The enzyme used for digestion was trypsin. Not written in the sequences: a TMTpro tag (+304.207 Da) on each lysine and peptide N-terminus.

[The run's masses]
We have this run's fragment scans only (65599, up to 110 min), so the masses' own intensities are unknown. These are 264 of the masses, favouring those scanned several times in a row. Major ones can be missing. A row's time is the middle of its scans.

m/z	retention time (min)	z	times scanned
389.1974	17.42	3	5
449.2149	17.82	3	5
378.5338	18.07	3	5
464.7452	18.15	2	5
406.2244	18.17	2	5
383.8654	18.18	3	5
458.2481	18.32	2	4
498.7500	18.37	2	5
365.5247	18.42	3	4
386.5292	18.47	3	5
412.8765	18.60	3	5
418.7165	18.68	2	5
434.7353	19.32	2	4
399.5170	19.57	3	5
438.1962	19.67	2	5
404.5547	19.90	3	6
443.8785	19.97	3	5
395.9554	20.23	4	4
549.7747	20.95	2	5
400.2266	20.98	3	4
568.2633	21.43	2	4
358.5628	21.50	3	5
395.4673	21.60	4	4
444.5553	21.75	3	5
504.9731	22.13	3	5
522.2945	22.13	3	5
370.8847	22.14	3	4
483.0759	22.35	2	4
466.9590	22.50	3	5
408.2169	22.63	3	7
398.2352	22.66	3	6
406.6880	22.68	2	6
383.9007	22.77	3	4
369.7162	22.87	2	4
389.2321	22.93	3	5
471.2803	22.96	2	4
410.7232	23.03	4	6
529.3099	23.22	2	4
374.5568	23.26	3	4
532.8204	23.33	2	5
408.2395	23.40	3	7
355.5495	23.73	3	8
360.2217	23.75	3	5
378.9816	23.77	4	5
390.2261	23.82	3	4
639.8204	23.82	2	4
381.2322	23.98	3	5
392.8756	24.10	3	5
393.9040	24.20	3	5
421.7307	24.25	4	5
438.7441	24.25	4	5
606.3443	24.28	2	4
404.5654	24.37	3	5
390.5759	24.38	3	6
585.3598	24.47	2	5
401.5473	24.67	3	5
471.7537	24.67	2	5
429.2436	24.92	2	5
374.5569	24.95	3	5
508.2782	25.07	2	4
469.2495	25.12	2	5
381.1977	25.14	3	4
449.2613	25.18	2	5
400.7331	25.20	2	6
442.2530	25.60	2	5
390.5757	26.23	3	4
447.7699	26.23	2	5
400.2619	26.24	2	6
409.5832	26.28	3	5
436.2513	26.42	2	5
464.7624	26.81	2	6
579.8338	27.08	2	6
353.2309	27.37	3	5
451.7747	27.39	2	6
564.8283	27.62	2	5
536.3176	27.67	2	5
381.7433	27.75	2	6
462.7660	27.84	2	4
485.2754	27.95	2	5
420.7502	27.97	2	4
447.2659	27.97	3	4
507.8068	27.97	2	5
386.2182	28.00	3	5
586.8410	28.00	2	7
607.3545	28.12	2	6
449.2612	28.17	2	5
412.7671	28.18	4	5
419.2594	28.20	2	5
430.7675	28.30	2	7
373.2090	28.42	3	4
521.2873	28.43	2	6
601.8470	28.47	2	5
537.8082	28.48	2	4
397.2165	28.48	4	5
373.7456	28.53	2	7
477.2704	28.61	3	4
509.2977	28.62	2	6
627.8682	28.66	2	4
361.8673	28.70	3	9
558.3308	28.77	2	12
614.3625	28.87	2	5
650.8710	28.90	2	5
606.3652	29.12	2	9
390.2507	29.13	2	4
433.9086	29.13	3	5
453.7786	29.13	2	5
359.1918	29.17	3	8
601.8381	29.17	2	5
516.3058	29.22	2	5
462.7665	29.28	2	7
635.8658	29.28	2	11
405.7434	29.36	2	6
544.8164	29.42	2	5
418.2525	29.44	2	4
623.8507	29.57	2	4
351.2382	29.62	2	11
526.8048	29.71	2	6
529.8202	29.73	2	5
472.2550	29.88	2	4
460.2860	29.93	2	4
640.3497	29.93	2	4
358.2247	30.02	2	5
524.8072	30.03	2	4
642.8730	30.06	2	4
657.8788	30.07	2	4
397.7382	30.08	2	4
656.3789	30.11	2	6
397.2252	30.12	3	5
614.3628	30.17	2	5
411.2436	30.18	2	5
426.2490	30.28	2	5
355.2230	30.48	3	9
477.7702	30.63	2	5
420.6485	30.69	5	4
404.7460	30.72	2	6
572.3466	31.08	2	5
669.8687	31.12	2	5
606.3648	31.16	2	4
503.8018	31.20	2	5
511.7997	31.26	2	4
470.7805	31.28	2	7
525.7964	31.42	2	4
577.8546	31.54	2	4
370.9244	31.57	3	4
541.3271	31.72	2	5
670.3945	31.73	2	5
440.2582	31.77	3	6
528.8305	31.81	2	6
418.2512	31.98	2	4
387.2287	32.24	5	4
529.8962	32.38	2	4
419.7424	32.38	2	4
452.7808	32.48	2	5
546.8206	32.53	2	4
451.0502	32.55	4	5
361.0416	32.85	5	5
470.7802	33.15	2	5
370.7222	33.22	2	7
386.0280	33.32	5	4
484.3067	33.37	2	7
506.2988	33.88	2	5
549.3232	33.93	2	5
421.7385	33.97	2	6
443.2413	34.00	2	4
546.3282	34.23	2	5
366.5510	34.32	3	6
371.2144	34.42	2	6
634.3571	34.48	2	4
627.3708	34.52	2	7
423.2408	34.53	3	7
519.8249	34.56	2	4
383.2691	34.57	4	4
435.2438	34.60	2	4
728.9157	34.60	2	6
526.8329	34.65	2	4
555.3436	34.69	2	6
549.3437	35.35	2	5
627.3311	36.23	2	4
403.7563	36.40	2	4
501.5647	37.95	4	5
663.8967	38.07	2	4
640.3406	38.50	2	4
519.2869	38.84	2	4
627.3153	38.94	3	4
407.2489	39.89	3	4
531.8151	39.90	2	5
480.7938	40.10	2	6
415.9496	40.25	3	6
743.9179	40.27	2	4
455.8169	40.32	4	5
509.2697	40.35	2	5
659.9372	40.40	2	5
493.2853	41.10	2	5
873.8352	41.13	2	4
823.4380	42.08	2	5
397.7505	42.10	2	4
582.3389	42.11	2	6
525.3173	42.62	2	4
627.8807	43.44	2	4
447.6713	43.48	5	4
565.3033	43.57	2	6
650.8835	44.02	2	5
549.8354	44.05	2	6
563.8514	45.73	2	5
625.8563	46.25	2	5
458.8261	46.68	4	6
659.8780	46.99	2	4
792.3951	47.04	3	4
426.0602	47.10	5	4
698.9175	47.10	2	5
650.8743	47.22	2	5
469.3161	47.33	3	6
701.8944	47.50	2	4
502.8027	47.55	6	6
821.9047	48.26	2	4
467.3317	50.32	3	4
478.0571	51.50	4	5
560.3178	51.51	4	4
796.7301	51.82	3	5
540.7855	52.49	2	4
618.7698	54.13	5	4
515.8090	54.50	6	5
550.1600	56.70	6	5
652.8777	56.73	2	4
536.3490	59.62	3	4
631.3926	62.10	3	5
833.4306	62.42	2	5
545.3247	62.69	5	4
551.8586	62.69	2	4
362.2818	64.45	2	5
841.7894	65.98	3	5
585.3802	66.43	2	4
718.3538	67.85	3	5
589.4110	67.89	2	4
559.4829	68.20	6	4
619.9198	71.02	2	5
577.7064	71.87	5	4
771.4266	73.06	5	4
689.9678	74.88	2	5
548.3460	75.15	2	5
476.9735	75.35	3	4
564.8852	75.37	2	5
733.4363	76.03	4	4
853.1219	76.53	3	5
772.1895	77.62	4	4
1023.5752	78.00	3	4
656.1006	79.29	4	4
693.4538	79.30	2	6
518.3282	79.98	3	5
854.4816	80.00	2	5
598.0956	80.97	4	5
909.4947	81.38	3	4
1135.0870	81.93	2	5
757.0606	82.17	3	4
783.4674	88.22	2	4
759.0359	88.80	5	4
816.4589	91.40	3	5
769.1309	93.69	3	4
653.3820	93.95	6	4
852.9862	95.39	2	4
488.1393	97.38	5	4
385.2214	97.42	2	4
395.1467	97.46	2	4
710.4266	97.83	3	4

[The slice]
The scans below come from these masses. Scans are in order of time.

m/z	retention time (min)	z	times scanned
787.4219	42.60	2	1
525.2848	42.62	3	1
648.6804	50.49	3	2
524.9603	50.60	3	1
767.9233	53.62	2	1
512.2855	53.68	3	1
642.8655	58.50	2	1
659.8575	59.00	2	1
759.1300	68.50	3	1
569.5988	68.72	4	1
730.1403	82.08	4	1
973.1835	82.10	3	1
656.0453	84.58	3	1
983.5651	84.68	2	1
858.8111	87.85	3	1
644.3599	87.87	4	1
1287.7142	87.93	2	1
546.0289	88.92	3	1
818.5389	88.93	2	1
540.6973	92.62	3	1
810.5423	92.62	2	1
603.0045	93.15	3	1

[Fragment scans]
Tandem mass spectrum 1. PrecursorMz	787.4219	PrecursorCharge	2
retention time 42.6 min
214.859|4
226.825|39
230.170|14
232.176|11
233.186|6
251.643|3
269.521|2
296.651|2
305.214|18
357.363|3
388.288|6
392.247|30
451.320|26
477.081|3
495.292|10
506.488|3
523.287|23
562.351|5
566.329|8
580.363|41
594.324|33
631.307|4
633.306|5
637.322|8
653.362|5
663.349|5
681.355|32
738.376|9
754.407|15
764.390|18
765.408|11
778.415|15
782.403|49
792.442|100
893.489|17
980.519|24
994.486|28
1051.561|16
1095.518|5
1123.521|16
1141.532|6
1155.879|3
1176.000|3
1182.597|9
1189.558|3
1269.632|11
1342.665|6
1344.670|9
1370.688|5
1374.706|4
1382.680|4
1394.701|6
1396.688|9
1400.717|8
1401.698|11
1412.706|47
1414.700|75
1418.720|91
Ranked matches:
1. SMASTPDEK - 99%
Annotated peaks:
- 305.214: cleaved tag
- 392.247: b1
- 451.320: y1
- 495.292: a2
- 523.287: b2
- 562.351: y2-18
- 566.329: a3
- 580.363: y2
- 594.324: b3
- 653.362: a4
- 663.349: b4-18
- 681.355: b4
- 754.407: a5
- 764.390: b5-18
- 778.415: p-18^2
- 782.403: b5
- 792.442: y4
- 893.489: y5
- 980.519: y6
- 994.486: b7
- 1051.561: y7
- 1123.521: b8
- 1182.597: y8

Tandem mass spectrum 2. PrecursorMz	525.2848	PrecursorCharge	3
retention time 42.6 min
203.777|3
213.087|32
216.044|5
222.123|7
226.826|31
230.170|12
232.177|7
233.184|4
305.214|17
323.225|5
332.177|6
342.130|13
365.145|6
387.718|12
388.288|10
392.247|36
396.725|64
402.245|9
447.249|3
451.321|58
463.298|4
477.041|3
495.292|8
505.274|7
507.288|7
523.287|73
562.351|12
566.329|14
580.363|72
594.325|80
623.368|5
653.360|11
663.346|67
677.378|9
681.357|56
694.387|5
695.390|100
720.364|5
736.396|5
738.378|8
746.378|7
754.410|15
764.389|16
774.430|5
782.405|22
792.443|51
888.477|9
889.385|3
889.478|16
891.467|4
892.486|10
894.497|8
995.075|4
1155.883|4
The same neutral mass as scan 1, at another charge and at about the same time. Recurring here: scan 1's b1, b2, b3, b4, b5, y1, y2 and y4.
Ranked matches:
1. SMASTPDEK - 99%
Annotated peaks:
- 213.087: internal-PD
- 305.214: cleaved tag
- 342.130: internal-PDE
- 387.718: y4-18^2
- 392.247: b1
- 396.725: y4^2
- 447.249: y5^2
- 451.321: y1
- 495.292: a2
- 505.274: b2-18
- 523.287: b2
- 562.351: y2-18
- 566.329: a3
- 580.363: y2
- 594.325: b3
- 653.360: a4
- 663.346: b4-18
- 677.378: y3-18
- 681.357: b4
- 695.390: y3
- 754.410: a5
- 764.389: b5-18
- 774.430: y4-18
- 782.405: b5
- 792.443: y4

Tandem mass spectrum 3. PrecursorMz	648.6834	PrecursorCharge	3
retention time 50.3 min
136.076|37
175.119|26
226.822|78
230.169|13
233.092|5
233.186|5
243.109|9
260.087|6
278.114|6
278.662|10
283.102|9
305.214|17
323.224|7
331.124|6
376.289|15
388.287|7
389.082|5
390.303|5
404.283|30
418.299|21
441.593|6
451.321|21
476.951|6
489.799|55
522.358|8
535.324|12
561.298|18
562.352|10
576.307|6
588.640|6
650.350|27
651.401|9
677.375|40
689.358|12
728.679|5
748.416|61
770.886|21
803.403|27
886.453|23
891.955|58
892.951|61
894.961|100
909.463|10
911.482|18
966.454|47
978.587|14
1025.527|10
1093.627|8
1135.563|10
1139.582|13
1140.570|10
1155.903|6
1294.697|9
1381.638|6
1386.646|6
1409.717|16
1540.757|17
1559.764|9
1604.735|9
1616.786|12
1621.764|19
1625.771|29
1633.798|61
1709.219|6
Ranked matches:
1. VMDSNDLEKER - 99%
Annotated peaks:
- 175.119: y1
- 305.214: cleaved tag
- 376.289: a1
- 404.283: b1
- 489.799: y5^2
- 535.324: b2
- 650.350: b3
- 770.886: y10^2
- 966.454: b6
- 978.587: y5
- 1093.627: y6
- 1294.697: y8
- 1409.717: y9
- 1540.757: y10

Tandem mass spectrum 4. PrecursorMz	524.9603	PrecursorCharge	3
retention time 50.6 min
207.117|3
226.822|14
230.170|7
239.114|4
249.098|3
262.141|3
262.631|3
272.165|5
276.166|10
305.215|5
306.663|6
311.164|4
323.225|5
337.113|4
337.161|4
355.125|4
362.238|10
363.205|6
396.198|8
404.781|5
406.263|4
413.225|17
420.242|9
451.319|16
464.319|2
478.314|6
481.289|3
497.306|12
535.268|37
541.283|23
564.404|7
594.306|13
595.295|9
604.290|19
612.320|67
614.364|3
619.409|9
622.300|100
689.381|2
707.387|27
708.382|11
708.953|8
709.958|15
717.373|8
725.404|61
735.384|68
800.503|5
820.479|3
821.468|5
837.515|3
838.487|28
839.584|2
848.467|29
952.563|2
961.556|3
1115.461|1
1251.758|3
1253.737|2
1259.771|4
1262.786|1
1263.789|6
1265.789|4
Ranked matches:
1. DDSILLAQHTR - 99%
Annotated peaks:
- 207.117: y3^2
- 239.114: internal-HT
- 262.141: y4-18^2
- 262.631: y4-17^2
- 276.166: y2
- 305.215: cleaved tag
- 306.663: y5^2
- 337.161: internal-AQH
- 363.205: y6^2
- 396.198: y3-17
- 413.225: y3
- 420.242: b1
- 535.268: b2
- 541.283: y4
- 594.306: a3
- 595.295: y5-17
- 604.290: b3-18
- 612.320: y5
- 622.300: b3
- 707.387: y6-18
- 708.382: y6-17
- 717.373: b4-18
- 725.404: y6
- 735.384: b4
- 820.479: y7-18
- 821.468: y7-17
- 838.487: y7
- 848.467: b5
- 961.556: b6

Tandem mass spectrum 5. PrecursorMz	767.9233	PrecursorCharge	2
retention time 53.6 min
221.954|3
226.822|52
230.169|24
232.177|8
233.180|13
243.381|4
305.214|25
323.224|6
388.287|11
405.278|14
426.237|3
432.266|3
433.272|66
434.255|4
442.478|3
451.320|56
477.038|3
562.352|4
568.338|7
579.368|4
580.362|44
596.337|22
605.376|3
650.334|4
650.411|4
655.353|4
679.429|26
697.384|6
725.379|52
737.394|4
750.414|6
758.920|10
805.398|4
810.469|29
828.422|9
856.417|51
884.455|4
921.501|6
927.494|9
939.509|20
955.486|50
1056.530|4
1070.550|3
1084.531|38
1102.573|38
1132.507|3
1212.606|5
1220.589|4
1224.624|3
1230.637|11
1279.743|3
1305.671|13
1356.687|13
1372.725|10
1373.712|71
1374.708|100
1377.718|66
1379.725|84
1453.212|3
Ranked matches:
1. QYEMVEK - 99%
Annotated peaks:
- 305.214: cleaved tag
- 405.278: a1
- 433.272: b1
- 451.320: y1
- 562.352: y2-18
- 568.338: a2
- 580.362: y2
- 596.337: b2
- 679.429: y3
- 697.384: a3
- 725.379: b3
- 758.920: p-18^2
- 810.469: y4
- 828.422: a4
- 856.417: b4
- 921.501: y5-18
- 927.494: a5
- 939.509: y5
- 955.486: b5
- 1056.530: a6
- 1084.531: b6
- 1102.573: y6

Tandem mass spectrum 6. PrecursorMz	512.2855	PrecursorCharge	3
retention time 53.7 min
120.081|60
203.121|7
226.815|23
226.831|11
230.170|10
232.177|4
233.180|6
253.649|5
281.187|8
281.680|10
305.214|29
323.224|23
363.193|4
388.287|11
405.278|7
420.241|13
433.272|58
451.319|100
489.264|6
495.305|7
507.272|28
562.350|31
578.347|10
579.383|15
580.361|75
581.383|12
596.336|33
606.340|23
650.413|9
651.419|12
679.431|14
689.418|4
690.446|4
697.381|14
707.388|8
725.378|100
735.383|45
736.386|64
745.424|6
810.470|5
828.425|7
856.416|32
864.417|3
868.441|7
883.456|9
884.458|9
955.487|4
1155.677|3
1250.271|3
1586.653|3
Same neutral mass as scan 5, at another charge and at about the same time. The peaks in common include that scan's b2, b3, b4, b5, y1, y2, y3 and y4.
Ranked matches:
1. QYEMVEK - 99%
Annotated peaks:
- 281.680: y2-18^2
- 305.214: cleaved tag
- 405.278: a1
- 433.272: b1
- 451.319: y1
- 562.350: y2-18
- 580.361: y2
- 596.336: b2
- 679.431: y3
- 697.381: a3
- 725.378: b3
- 810.470: y4
- 828.425: a4
- 856.416: b4
- 955.487: b5

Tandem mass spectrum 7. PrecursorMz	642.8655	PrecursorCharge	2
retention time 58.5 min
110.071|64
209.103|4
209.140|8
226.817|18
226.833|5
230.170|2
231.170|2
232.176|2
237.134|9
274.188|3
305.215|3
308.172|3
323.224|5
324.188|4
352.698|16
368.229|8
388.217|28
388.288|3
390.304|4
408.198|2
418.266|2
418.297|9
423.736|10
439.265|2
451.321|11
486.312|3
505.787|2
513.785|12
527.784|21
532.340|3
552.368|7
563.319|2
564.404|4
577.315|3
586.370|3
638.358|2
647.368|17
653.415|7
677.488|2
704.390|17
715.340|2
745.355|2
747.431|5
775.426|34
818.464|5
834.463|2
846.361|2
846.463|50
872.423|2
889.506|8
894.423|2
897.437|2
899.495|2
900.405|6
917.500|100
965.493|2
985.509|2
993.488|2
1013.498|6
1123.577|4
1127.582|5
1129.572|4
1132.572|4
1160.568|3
Ranked matches:
1. INDGAAAHVL - 99%
Annotated peaks:
- 110.071: immonium H
- 209.103: internal-AH
- 209.140: internal-HV-28
- 231.170: y2
- 237.134: internal-HV
- 305.215: cleaved tag
- 308.172: internal-AHV
- 368.229: y3
- 390.304: a1
- 418.297: b1
- 439.265: y4
- 527.784: b8^2
- 532.340: b2
- 577.315: b9^2
- 638.358: y7
- 647.368: b3
- 704.390: b4
- 747.431: a5
- 775.426: b5
- 818.464: a6
- 846.463: b6
- 889.506: a7
- 899.495: b7-18
- 917.500: b7

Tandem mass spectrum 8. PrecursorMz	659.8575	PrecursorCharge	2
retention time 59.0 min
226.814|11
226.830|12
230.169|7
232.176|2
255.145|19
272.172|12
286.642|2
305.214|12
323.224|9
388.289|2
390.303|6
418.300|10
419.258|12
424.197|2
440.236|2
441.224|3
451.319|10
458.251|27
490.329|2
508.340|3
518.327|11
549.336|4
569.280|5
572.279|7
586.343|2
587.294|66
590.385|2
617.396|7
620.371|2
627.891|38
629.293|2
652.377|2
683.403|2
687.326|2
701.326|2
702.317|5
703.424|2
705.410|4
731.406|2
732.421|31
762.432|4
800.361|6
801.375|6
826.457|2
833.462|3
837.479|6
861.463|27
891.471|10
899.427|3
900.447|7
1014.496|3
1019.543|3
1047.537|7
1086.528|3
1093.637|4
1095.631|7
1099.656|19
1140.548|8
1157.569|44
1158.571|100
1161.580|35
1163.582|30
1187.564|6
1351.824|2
Ranked matches:
1. NVVDEWPR - 99%
Annotated peaks:
- 255.145: y2-17
- 272.172: y2
- 305.214: cleaved tag
- 419.258: b1
- 441.224: y3-17
- 458.251: y3
- 490.329: a2
- 518.327: b2
- 569.280: y4-18
- 587.294: y4
- 617.396: b3
- 702.317: y5
- 732.421: b4
- 833.462: a5
- 861.463: b5
- 900.447: y7
- 1019.543: a6
- 1047.537: b6

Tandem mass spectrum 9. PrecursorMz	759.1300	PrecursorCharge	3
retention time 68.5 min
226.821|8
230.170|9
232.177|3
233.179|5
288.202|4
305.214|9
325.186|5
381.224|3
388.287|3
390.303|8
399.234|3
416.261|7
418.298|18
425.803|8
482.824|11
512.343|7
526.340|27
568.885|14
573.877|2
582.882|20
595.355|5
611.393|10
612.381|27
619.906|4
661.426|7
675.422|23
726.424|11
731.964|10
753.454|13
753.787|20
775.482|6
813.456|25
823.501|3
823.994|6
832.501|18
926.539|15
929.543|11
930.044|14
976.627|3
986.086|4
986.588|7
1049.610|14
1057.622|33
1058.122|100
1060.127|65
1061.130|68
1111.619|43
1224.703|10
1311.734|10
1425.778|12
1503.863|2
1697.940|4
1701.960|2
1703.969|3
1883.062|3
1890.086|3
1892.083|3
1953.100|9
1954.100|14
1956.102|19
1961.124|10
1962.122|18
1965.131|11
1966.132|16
Ranked matches:
1. IKNSIGQLSNPVQIR - 99%
Annotated peaks:
- 288.202: y2
- 305.214: cleaved tag
- 325.186: internal-PVQ
- 390.303: a1
- 399.234: y3-17
- 416.261: y3
- 418.298: b1
- 425.803: b2^2
- 482.824: b3^2
- 526.340: b4^2
- 573.877: b5-18^2
- 582.882: b5^2
- 595.355: y5-17
- 611.393: b6^2
- 612.381: y5
- 675.422: b7^2
- 726.424: y6
- 731.964: b8^2
- 753.454: p-17^3
- 753.787: p-17^3 isotope
- 775.482: b9^2
- 813.456: y7
- 823.501: b10-18^2
- 823.994: b10-17^2
- 832.501: b10^2
- 926.539: y8
- 929.543: y14^2
- 930.044: y14^2 isotope
- 986.086: b13-17^2
- 986.588: b13-17^2 isotope
- 1111.619: y10
- 1224.703: y11
- 1311.734: y12
- 1425.778: y13

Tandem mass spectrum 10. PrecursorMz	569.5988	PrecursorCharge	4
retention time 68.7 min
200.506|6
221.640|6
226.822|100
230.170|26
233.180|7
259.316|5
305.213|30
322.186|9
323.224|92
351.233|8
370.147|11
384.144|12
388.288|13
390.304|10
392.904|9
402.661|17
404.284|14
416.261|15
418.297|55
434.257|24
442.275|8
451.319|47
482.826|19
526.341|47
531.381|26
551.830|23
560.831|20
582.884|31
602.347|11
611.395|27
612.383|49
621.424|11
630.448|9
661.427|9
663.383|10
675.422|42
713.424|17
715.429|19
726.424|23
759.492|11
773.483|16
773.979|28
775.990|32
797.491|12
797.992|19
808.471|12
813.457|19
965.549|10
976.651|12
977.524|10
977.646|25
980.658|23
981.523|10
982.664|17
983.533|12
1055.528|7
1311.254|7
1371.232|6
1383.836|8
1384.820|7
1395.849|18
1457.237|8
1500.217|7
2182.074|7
Same neutral mass as scan 9, in a different charge state and at about the same time. The peaks in common include that scan's b4^2, b5^2, b6^2, b7^2, y3, y5, y6 and y7.
Ranked matches:
1. IKNSIGQLSNPVQIR - 99%
Annotated peaks:
- 305.213: cleaved tag
- 390.304: a1
- 416.261: y3
- 418.297: b1
- 482.826: b3^2
- 526.341: b4^2
- 582.884: b5^2
- 611.395: b6^2
- 612.383: y5
- 675.422: b7^2
- 726.424: y6
- 813.457: y7

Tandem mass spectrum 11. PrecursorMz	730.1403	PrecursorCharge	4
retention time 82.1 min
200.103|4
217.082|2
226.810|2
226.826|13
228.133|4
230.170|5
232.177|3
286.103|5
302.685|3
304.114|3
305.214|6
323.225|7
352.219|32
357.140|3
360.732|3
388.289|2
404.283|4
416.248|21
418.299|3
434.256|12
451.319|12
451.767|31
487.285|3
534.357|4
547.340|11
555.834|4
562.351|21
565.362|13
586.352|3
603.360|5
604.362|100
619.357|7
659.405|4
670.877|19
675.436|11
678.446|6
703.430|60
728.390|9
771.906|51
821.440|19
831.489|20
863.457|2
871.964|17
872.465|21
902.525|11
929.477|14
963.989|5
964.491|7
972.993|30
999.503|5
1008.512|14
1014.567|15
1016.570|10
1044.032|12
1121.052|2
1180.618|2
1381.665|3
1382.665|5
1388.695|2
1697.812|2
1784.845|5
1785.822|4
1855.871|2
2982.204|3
Ranked matches:
1. ELGVQAASDTVSDTEREFLNK - 99%
Annotated peaks:
- 200.103: internal-QA
- 217.082: internal-DT
- 228.133: internal-VQ
- 286.103: internal-SDT-18
- 304.114: internal-SDT
- 305.214: cleaved tag
- 434.256: b1
- 451.319: y1
- 547.340: b2
- 555.834: y6^2
- 565.362: y2
- 586.352: b3-18
- 604.362: b3
- 670.877: y8^2
- 675.436: a4
- 678.446: y3
- 703.430: b4
- 728.390: y9^2
- 771.906: y10^2
- 821.440: y11^2
- 831.489: b5
- 863.457: y12-17^2
- 871.964: y12^2
- 872.465: y12^2 isotope
- 902.525: b6
- 929.477: y13^2
- 963.989: y14-18^2
- 964.491: y14-18^2 isotope
- 972.993: y14^2
- 999.503: y15-18^2
- 1008.512: y15^2
- 1044.032: y16^2

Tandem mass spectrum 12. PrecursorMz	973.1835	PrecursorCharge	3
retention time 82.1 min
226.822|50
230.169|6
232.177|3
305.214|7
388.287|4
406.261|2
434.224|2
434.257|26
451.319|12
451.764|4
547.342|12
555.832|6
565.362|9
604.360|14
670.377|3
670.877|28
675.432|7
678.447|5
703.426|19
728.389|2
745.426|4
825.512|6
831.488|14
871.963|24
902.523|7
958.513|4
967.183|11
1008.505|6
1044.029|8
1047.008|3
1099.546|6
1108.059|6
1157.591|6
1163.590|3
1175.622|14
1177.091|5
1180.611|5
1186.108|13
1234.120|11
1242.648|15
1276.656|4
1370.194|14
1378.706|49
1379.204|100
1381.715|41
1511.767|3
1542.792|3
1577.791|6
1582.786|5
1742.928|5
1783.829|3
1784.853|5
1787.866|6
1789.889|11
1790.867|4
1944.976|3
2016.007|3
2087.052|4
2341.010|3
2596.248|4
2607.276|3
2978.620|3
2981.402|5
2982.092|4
The same neutral mass as scan 11, at another charge and at about the same time. Recurring here: that scan's y2, y3, y6^2, y8^2, y9^2, y12^2, y15^2 and y16^2.
Ranked matches:
1. ELGVQAASDTVSDTEREFLNK - 99%
Annotated peaks:
- 305.214: cleaved tag
- 406.261: a1
- 434.257: b1
- 451.319: y1
- 547.342: b2
- 555.832: y6^2
- 565.362: y2
- 604.360: b3
- 670.877: y8^2
- 675.432: a4
- 678.447: y3
- 703.426: b4
- 728.389: y9^2
- 825.512: y4
- 831.488: b5
- 871.963: y12^2
- 902.523: b6
- 967.183: p-18^3
- 1008.505: y15^2
- 1044.029: y16^2
- 1047.008: b17^2
- 1099.546: y17-17^2
- 1108.059: y17^2
- 1157.591: y18^2
- 1175.622: b9
- 1177.091: b19^2
- 1186.108: y19^2
- 1234.120: b20^2
- 1242.648: y20^2
- 1276.656: b10
- 1542.792: y10
- 1577.791: b13
- 1742.928: y12
- 1789.889: b15-18
- 1790.867: b15-17
- 1944.976: y14
- 2016.007: y15
- 2087.052: y16

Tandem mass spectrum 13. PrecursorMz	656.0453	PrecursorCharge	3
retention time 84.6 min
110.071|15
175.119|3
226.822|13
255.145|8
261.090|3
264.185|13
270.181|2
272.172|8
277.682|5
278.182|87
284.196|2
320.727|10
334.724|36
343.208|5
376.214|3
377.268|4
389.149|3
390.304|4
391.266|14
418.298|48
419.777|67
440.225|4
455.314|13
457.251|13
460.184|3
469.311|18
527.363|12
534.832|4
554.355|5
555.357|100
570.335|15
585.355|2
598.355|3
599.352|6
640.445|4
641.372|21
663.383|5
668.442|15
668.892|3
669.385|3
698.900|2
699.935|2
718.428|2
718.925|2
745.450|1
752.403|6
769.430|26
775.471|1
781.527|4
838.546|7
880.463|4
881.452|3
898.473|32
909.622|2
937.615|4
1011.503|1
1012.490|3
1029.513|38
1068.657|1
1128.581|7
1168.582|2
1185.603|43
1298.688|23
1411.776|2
Ranked matches:
1. LHILGVMEQAINAPR - 99%
Annotated peaks:
- 110.071: immonium H
- 175.119: y1
- 255.145: y2-17
- 261.090: internal-ME
- 270.181: internal-LGV
- 272.172: y2
- 278.182: b2^2
- 284.196: internal-ILG
- 334.724: b3^2
- 343.208: y3
- 389.149: internal-MEQ
- 390.304: a1
- 391.266: b4^2
- 418.298: b1
- 419.777: b5^2
- 440.225: y4-17
- 457.251: y4
- 460.184: internal-MEQA
- 469.311: b6^2
- 527.363: a2
- 534.832: b7^2
- 555.357: b2
- 570.335: y5
- 599.352: b8^2
- 640.445: a3
- 641.372: y6
- 663.383: b9^2
- 668.442: b3
- 698.900: b10^2
- 752.403: y7-17
- 769.430: y7
- 781.527: b4
- 838.546: b5
- 880.463: y8-18
- 881.452: y8-17
- 898.473: y8
- 909.622: a6
- 937.615: b6
- 1011.503: y9-18
- 1012.490: y9-17
- 1029.513: y9
- 1068.657: b7
- 1128.581: y10
- 1168.582: y11-17
- 1185.603: y11
- 1298.688: y12
- 1411.776: y13

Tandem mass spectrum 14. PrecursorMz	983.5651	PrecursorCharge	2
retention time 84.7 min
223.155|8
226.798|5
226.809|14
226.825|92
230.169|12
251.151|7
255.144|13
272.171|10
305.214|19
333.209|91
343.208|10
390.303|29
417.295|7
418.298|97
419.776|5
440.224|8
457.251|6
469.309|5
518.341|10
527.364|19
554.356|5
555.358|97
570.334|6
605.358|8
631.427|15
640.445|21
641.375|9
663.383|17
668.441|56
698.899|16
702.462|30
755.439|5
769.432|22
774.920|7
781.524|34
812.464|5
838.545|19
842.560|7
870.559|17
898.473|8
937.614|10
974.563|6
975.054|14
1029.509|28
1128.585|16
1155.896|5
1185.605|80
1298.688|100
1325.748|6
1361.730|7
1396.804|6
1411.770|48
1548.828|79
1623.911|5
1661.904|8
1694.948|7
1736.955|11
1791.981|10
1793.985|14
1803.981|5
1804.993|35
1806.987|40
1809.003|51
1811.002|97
Same neutral mass as scan 13, at another charge and at about the same time. The peaks in common include scan 13's y6, y7, y8, y9, y10, y11, y12 and y13.
Ranked matches:
1. LHILGVMEQAINAPR - 99%
Annotated peaks:
- 223.155: internal-HI-28
- 251.151: internal-HI
- 255.144: y2-17
- 272.171: y2
- 305.214: cleaved tag
- 343.208: y3
- 390.303: a1
- 418.298: b1
- 440.224: y4-17
- 457.251: y4
- 527.364: a2
- 555.358: b2
- 570.334: y5
- 640.445: a3
- 641.375: y6
- 663.383: b9^2
- 668.441: b3
- 698.899: b10^2
- 755.439: b11^2
- 769.432: y7
- 774.920: y14^2
- 781.524: b4
- 812.464: b12^2
- 838.545: b5
- 898.473: y8
- 937.614: b6
- 974.563: p-18^2
- 975.054: p-17^2
- 1029.509: y9
- 1128.585: y10
- 1185.605: y11
- 1298.688: y12
- 1325.748: b9
- 1396.804: b10
- 1411.770: y13
- 1548.828: y14
- 1623.911: b12
- 1694.948: b13

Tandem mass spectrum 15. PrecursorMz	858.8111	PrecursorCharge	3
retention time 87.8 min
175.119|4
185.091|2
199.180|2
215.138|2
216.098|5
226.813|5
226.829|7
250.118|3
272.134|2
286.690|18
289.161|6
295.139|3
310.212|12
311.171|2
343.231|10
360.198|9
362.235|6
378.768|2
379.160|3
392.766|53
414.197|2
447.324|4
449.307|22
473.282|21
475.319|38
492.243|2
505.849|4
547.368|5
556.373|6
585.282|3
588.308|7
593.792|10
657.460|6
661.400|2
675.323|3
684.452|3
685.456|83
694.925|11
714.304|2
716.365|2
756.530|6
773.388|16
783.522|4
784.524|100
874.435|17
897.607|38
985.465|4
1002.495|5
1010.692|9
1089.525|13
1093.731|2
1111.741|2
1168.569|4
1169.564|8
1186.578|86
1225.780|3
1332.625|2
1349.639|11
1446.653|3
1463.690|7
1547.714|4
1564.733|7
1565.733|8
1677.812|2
Ranked matches:
1. GLPLVLLTNYPSQTGQDLANR - 99%
Annotated peaks:
- 175.119: y1
- 185.091: internal-PS
- 215.138: internal-LT
- 216.098: internal-TN
- 272.134: y2-17
- 289.161: y2
- 310.212: internal-PLV
- 360.198: y3
- 362.235: b1
- 379.160: internal-TNY
- 414.197: internal-PSQT
- 447.324: a2
- 473.282: y4
- 475.319: b2
- 492.243: internal-LTNY
- 585.282: y11-17^2
- 588.308: y5
- 593.792: y11^2
- 657.460: a4
- 675.323: y12^2
- 685.456: b4
- 716.365: y6
- 756.530: a5
- 773.388: y7
- 784.524: b5
- 874.435: y8
- 897.607: b6
- 985.465: y9-17
- 1002.495: y9
- 1010.692: b7
- 1089.525: y10
- 1093.731: b8-18
- 1111.741: b8
- 1168.569: y11-18
- 1186.578: y11
- 1225.780: b9
- 1332.625: y12-17
- 1349.639: y12
- 1446.653: y13-17
- 1463.690: y13
- 1547.714: y14-17
- 1564.733: y14
- 1565.733: y14 isotope
- 1677.812: y15

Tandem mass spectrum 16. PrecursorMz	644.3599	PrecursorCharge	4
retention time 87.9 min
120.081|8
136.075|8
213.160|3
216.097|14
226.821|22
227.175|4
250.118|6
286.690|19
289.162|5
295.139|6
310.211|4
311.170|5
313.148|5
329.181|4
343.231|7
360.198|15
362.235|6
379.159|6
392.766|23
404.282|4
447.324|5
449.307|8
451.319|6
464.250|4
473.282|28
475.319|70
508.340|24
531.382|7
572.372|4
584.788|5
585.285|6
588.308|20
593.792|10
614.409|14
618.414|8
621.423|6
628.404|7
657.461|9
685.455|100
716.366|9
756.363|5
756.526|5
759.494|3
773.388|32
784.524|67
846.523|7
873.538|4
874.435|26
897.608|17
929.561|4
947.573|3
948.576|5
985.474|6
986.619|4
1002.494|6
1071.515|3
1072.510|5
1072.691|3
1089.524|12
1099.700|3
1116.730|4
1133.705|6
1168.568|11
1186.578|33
The same neutral mass as scan 15, in a different charge state and at about the same time. Shared peaks include that scan's y5, y6, y7, y8, y9, y10, y11 and y11^2.
Ranked matches:
1. GLPLVLLTNYPSQTGQDLANR - 99%
Annotated peaks:
- 136.075: immonium Y
- 213.160: internal-LV
- 216.097: internal-TN
- 227.175: internal-LL
- 289.162: y2
- 295.139: internal-PSQ-18
- 310.211: internal-PLV
- 311.170: internal-LTN-18
- 313.148: internal-PSQ
- 329.181: internal-LTN
- 360.198: y3
- 362.235: b1
- 379.159: internal-TNY
- 447.324: a2
- 473.282: y4
- 475.319: b2
- 572.372: b3
- 584.788: y11-18^2
- 585.285: y11-17^2
- 588.308: y5
- 593.792: y11^2
- 657.461: a4
- 685.455: b4
- 716.366: y6
- 756.363: y7-17
- 756.526: a5
- 773.388: y7
- 784.524: b5
- 874.435: y8
- 897.608: b6
- 985.474: y9-17
- 1002.494: y9
- 1071.515: y10-18
- 1089.524: y10
- 1168.568: y11-18
- 1186.578: y11
Probably mixed in: LISLDTFSQLGK (3+), giving y1 451.319, y2 508.340, b2 531.382, b3 618.414, y3 621.423, b5 846.523, b6 947.573

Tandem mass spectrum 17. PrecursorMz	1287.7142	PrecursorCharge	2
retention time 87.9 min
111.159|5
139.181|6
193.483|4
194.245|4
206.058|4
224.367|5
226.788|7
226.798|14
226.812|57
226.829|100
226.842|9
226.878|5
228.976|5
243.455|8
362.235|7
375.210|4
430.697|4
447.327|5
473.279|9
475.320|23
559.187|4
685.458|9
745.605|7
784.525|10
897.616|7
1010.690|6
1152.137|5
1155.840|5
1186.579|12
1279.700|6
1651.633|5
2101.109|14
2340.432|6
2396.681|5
The same neutral mass as scan 15, at another charge and at about the same time. The peaks in common include scan 15's b1, b2, b4, b5, b6, b7, y4 and y11.
Ranked matches:
1. GLPLVLLTNYPSQTGQDLANR - 90%
Annotated peaks:
- 362.235: b1
- 447.327: a2
- 473.279: y4
- 475.320: b2
- 685.458: b4
- 784.525: b5
- 897.616: b6
- 1010.690: b7
- 1186.579: y11

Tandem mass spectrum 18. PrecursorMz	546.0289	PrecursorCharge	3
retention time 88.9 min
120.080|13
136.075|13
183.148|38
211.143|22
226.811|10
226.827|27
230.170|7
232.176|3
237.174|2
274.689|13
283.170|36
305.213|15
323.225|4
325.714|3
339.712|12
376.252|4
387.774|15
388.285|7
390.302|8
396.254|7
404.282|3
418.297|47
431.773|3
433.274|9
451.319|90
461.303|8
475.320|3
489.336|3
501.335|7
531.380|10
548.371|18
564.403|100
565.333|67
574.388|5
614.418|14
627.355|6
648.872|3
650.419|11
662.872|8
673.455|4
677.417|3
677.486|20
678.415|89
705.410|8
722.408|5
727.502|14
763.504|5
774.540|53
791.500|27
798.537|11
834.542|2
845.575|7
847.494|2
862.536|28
Ranked matches:
1. LM[Oxidation]LLAPIIK - 99%
Annotated peaks:
- 183.148: internal-PI-28
- 211.143: internal-PI
- 305.213: cleaved tag
- 387.774: y4^2
- 390.302: a1
- 418.297: b1
- 451.319: y1
- 501.335: b2-64
- 564.403: y2
- 565.333: b2
- 614.418: b3-64
- 650.419: a3
- 677.486: y3
- 678.415: b3
- 727.502: b4-64
- 763.504: a4
- 774.540: y4
- 791.500: b4
- 798.537: b5-64
- 834.542: a5
- 845.575: y5
- 862.536: b5

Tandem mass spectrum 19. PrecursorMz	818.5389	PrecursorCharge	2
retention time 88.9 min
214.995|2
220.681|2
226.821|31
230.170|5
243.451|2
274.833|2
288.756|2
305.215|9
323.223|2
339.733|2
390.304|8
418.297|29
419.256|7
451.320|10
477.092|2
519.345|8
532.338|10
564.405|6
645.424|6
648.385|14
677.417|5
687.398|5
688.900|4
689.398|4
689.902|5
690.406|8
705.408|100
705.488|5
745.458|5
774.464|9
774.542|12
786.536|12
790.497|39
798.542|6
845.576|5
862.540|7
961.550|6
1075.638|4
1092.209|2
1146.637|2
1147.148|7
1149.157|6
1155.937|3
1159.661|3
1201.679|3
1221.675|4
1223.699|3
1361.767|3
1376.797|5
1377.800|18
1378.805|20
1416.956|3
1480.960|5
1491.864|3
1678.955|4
Same neutral mass as scan 18, in a different charge state and at about the same time. Shared peaks include that scan's b1, b5, y1, y2, y4 and y5.
Ranked matches:
1. LM[Oxidation]LLAPIIK - 98%
Annotated peaks:
- 305.215: cleaved tag
- 390.304: a1
- 418.297: b1
- 451.320: y1
- 564.405: y2
- 774.542: y4
- 786.536: p-64^2
- 798.542: b5-64
- 845.576: y5
- 862.540: b5

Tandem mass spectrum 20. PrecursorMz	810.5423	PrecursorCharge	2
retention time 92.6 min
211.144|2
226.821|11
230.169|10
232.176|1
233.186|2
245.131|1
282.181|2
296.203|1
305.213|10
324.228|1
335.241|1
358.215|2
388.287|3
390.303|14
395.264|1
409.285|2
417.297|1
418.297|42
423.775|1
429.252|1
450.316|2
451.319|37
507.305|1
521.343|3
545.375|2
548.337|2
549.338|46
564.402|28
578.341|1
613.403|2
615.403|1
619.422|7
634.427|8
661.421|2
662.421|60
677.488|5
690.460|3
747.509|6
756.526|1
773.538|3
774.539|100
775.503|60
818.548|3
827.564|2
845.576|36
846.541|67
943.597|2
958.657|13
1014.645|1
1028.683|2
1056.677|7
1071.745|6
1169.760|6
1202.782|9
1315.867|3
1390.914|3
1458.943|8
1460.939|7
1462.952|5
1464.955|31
Against scan 19, the neutral mass is about 15.99 Da lighter. The peaks in common include that scan's b1, y1, y2, y4 and y5. Shifted by that mass: that scan's b5 to 846.541.
Ranked matches:
1. LMLLAPIIK - 99%
Annotated peaks:
- 211.144: internal-PI
- 245.131: internal-ML
- 282.181: internal-LAP
- 305.213: cleaved tag
- 324.228: internal-PII
- 358.215: internal-MLL
- 390.303: a1
- 395.264: internal-LLAP
- 418.297: b1
- 429.252: internal-MLLA
- 451.319: y1
- 521.343: a2
- 549.338: b2
- 564.402: y2
- 634.427: a3
- 662.421: b3
- 677.488: y3
- 747.509: a4
- 756.526: y4-18
- 774.539: y4
- 775.503: b4
- 818.548: a5
- 845.576: y5
- 846.541: b5
- 943.597: b6
- 958.657: y6
- 1028.683: a7
- 1056.677: b7
- 1071.745: y7
- 1169.760: b8
- 1202.782: y8

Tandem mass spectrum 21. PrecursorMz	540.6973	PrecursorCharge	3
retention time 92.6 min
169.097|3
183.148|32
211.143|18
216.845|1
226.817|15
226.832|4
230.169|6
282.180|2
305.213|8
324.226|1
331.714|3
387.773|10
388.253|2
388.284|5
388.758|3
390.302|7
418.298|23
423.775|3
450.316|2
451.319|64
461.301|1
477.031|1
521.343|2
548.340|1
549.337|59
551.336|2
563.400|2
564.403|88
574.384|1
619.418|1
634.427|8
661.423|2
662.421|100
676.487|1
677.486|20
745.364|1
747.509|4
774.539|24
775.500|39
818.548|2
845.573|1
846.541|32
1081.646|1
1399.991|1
The same neutral mass as scan 20, at another charge and at about the same time. The peaks in common include that scan's b3, b4, b5, y1, y2, y3, y4 and y5.
Ranked matches:
1. LMLLAPIIK - 99%
Annotated peaks:
- 169.097: internal-AP
- 183.148: internal-PI-28
- 211.143: internal-PI
- 282.180: internal-LAP
- 305.213: cleaved tag
- 324.226: internal-PII
- 387.773: y4^2
- 390.302: a1
- 418.298: b1
- 451.319: y1
- 521.343: a2
- 549.337: b2
- 564.403: y2
- 634.427: a3
- 662.421: b3
- 677.486: y3
- 747.509: a4
- 774.539: y4
- 775.500: b4
- 818.548: a5
- 845.573: y5
- 846.541: b5

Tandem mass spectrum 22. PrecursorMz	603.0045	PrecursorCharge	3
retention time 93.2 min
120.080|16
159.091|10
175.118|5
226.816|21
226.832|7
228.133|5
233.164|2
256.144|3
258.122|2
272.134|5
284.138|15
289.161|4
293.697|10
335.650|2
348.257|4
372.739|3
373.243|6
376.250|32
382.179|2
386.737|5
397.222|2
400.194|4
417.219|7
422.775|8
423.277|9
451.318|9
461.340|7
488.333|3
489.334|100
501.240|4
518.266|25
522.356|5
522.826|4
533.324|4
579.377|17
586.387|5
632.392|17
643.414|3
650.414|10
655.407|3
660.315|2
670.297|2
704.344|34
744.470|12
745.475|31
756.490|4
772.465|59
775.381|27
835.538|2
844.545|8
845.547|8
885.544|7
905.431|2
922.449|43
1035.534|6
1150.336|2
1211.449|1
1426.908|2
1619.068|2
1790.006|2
Ranked matches:
1. AIPWIFAWTQNR - 99%
Annotated peaks:
- 120.080: immonium F
- 159.091: immonium W
- 175.118: y1
- 256.144: internal-PW-28
- 258.122: internal-AW
- 272.134: y2-17
- 284.138: internal-PW
- 289.161: y2
- 348.257: a1
- 376.250: b1
- 397.222: internal-IPW
- 400.194: y3-17
- 417.219: y3
- 461.340: a2
- 489.334: b2
- 501.240: y4-17
- 518.266: y4
- 586.387: b3
- 704.344: y5
- 744.470: a4
- 772.465: b4
- 775.381: y6
- 885.544: b5
- 905.431: y7-17
- 922.449: y7
- 1035.534: y8
Probably mixed in: IDVIVQALAGAK (3+), giving y1 451.318, y2 522.356, b2 533.324, y3 579.377, b3 632.392, y4 650.414, b4 745.475, b5 844.545

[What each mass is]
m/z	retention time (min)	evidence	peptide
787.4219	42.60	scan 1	SMASTPDEK
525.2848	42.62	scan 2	SMASTPDEK
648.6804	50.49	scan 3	VMDSNDLEKER
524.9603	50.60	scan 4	DDSILLAQHTR
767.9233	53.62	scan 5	QYEMVEK
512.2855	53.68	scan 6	QYEMVEK
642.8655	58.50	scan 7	INDGAAAHVL
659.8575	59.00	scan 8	NVVDEWPR
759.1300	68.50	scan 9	IKNSIGQLSNPVQIR
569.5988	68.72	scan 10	IKNSIGQLSNPVQIR
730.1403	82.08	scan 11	ELGVQAASDTVSDTEREFLNK
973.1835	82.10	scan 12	ELGVQAASDTVSDTEREFLNK
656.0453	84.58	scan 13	LHILGVMEQAINAPR
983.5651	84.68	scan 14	LHILGVMEQAINAPR
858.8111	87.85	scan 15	GLPLVLLTNYPSQTGQDLANR
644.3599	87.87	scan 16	GLPLVLLTNYPSQTGQDLANR
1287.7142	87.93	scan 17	GLPLVLLTNYPSQTGQDLANR
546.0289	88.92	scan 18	LM[Oxidation]LLAPIIK
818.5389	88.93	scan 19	LM[Oxidation]LLAPIIK
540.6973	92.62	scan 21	LMLLAPIIK
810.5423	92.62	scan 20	LMLLAPIIK
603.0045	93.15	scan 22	AIPWIFAWTQNR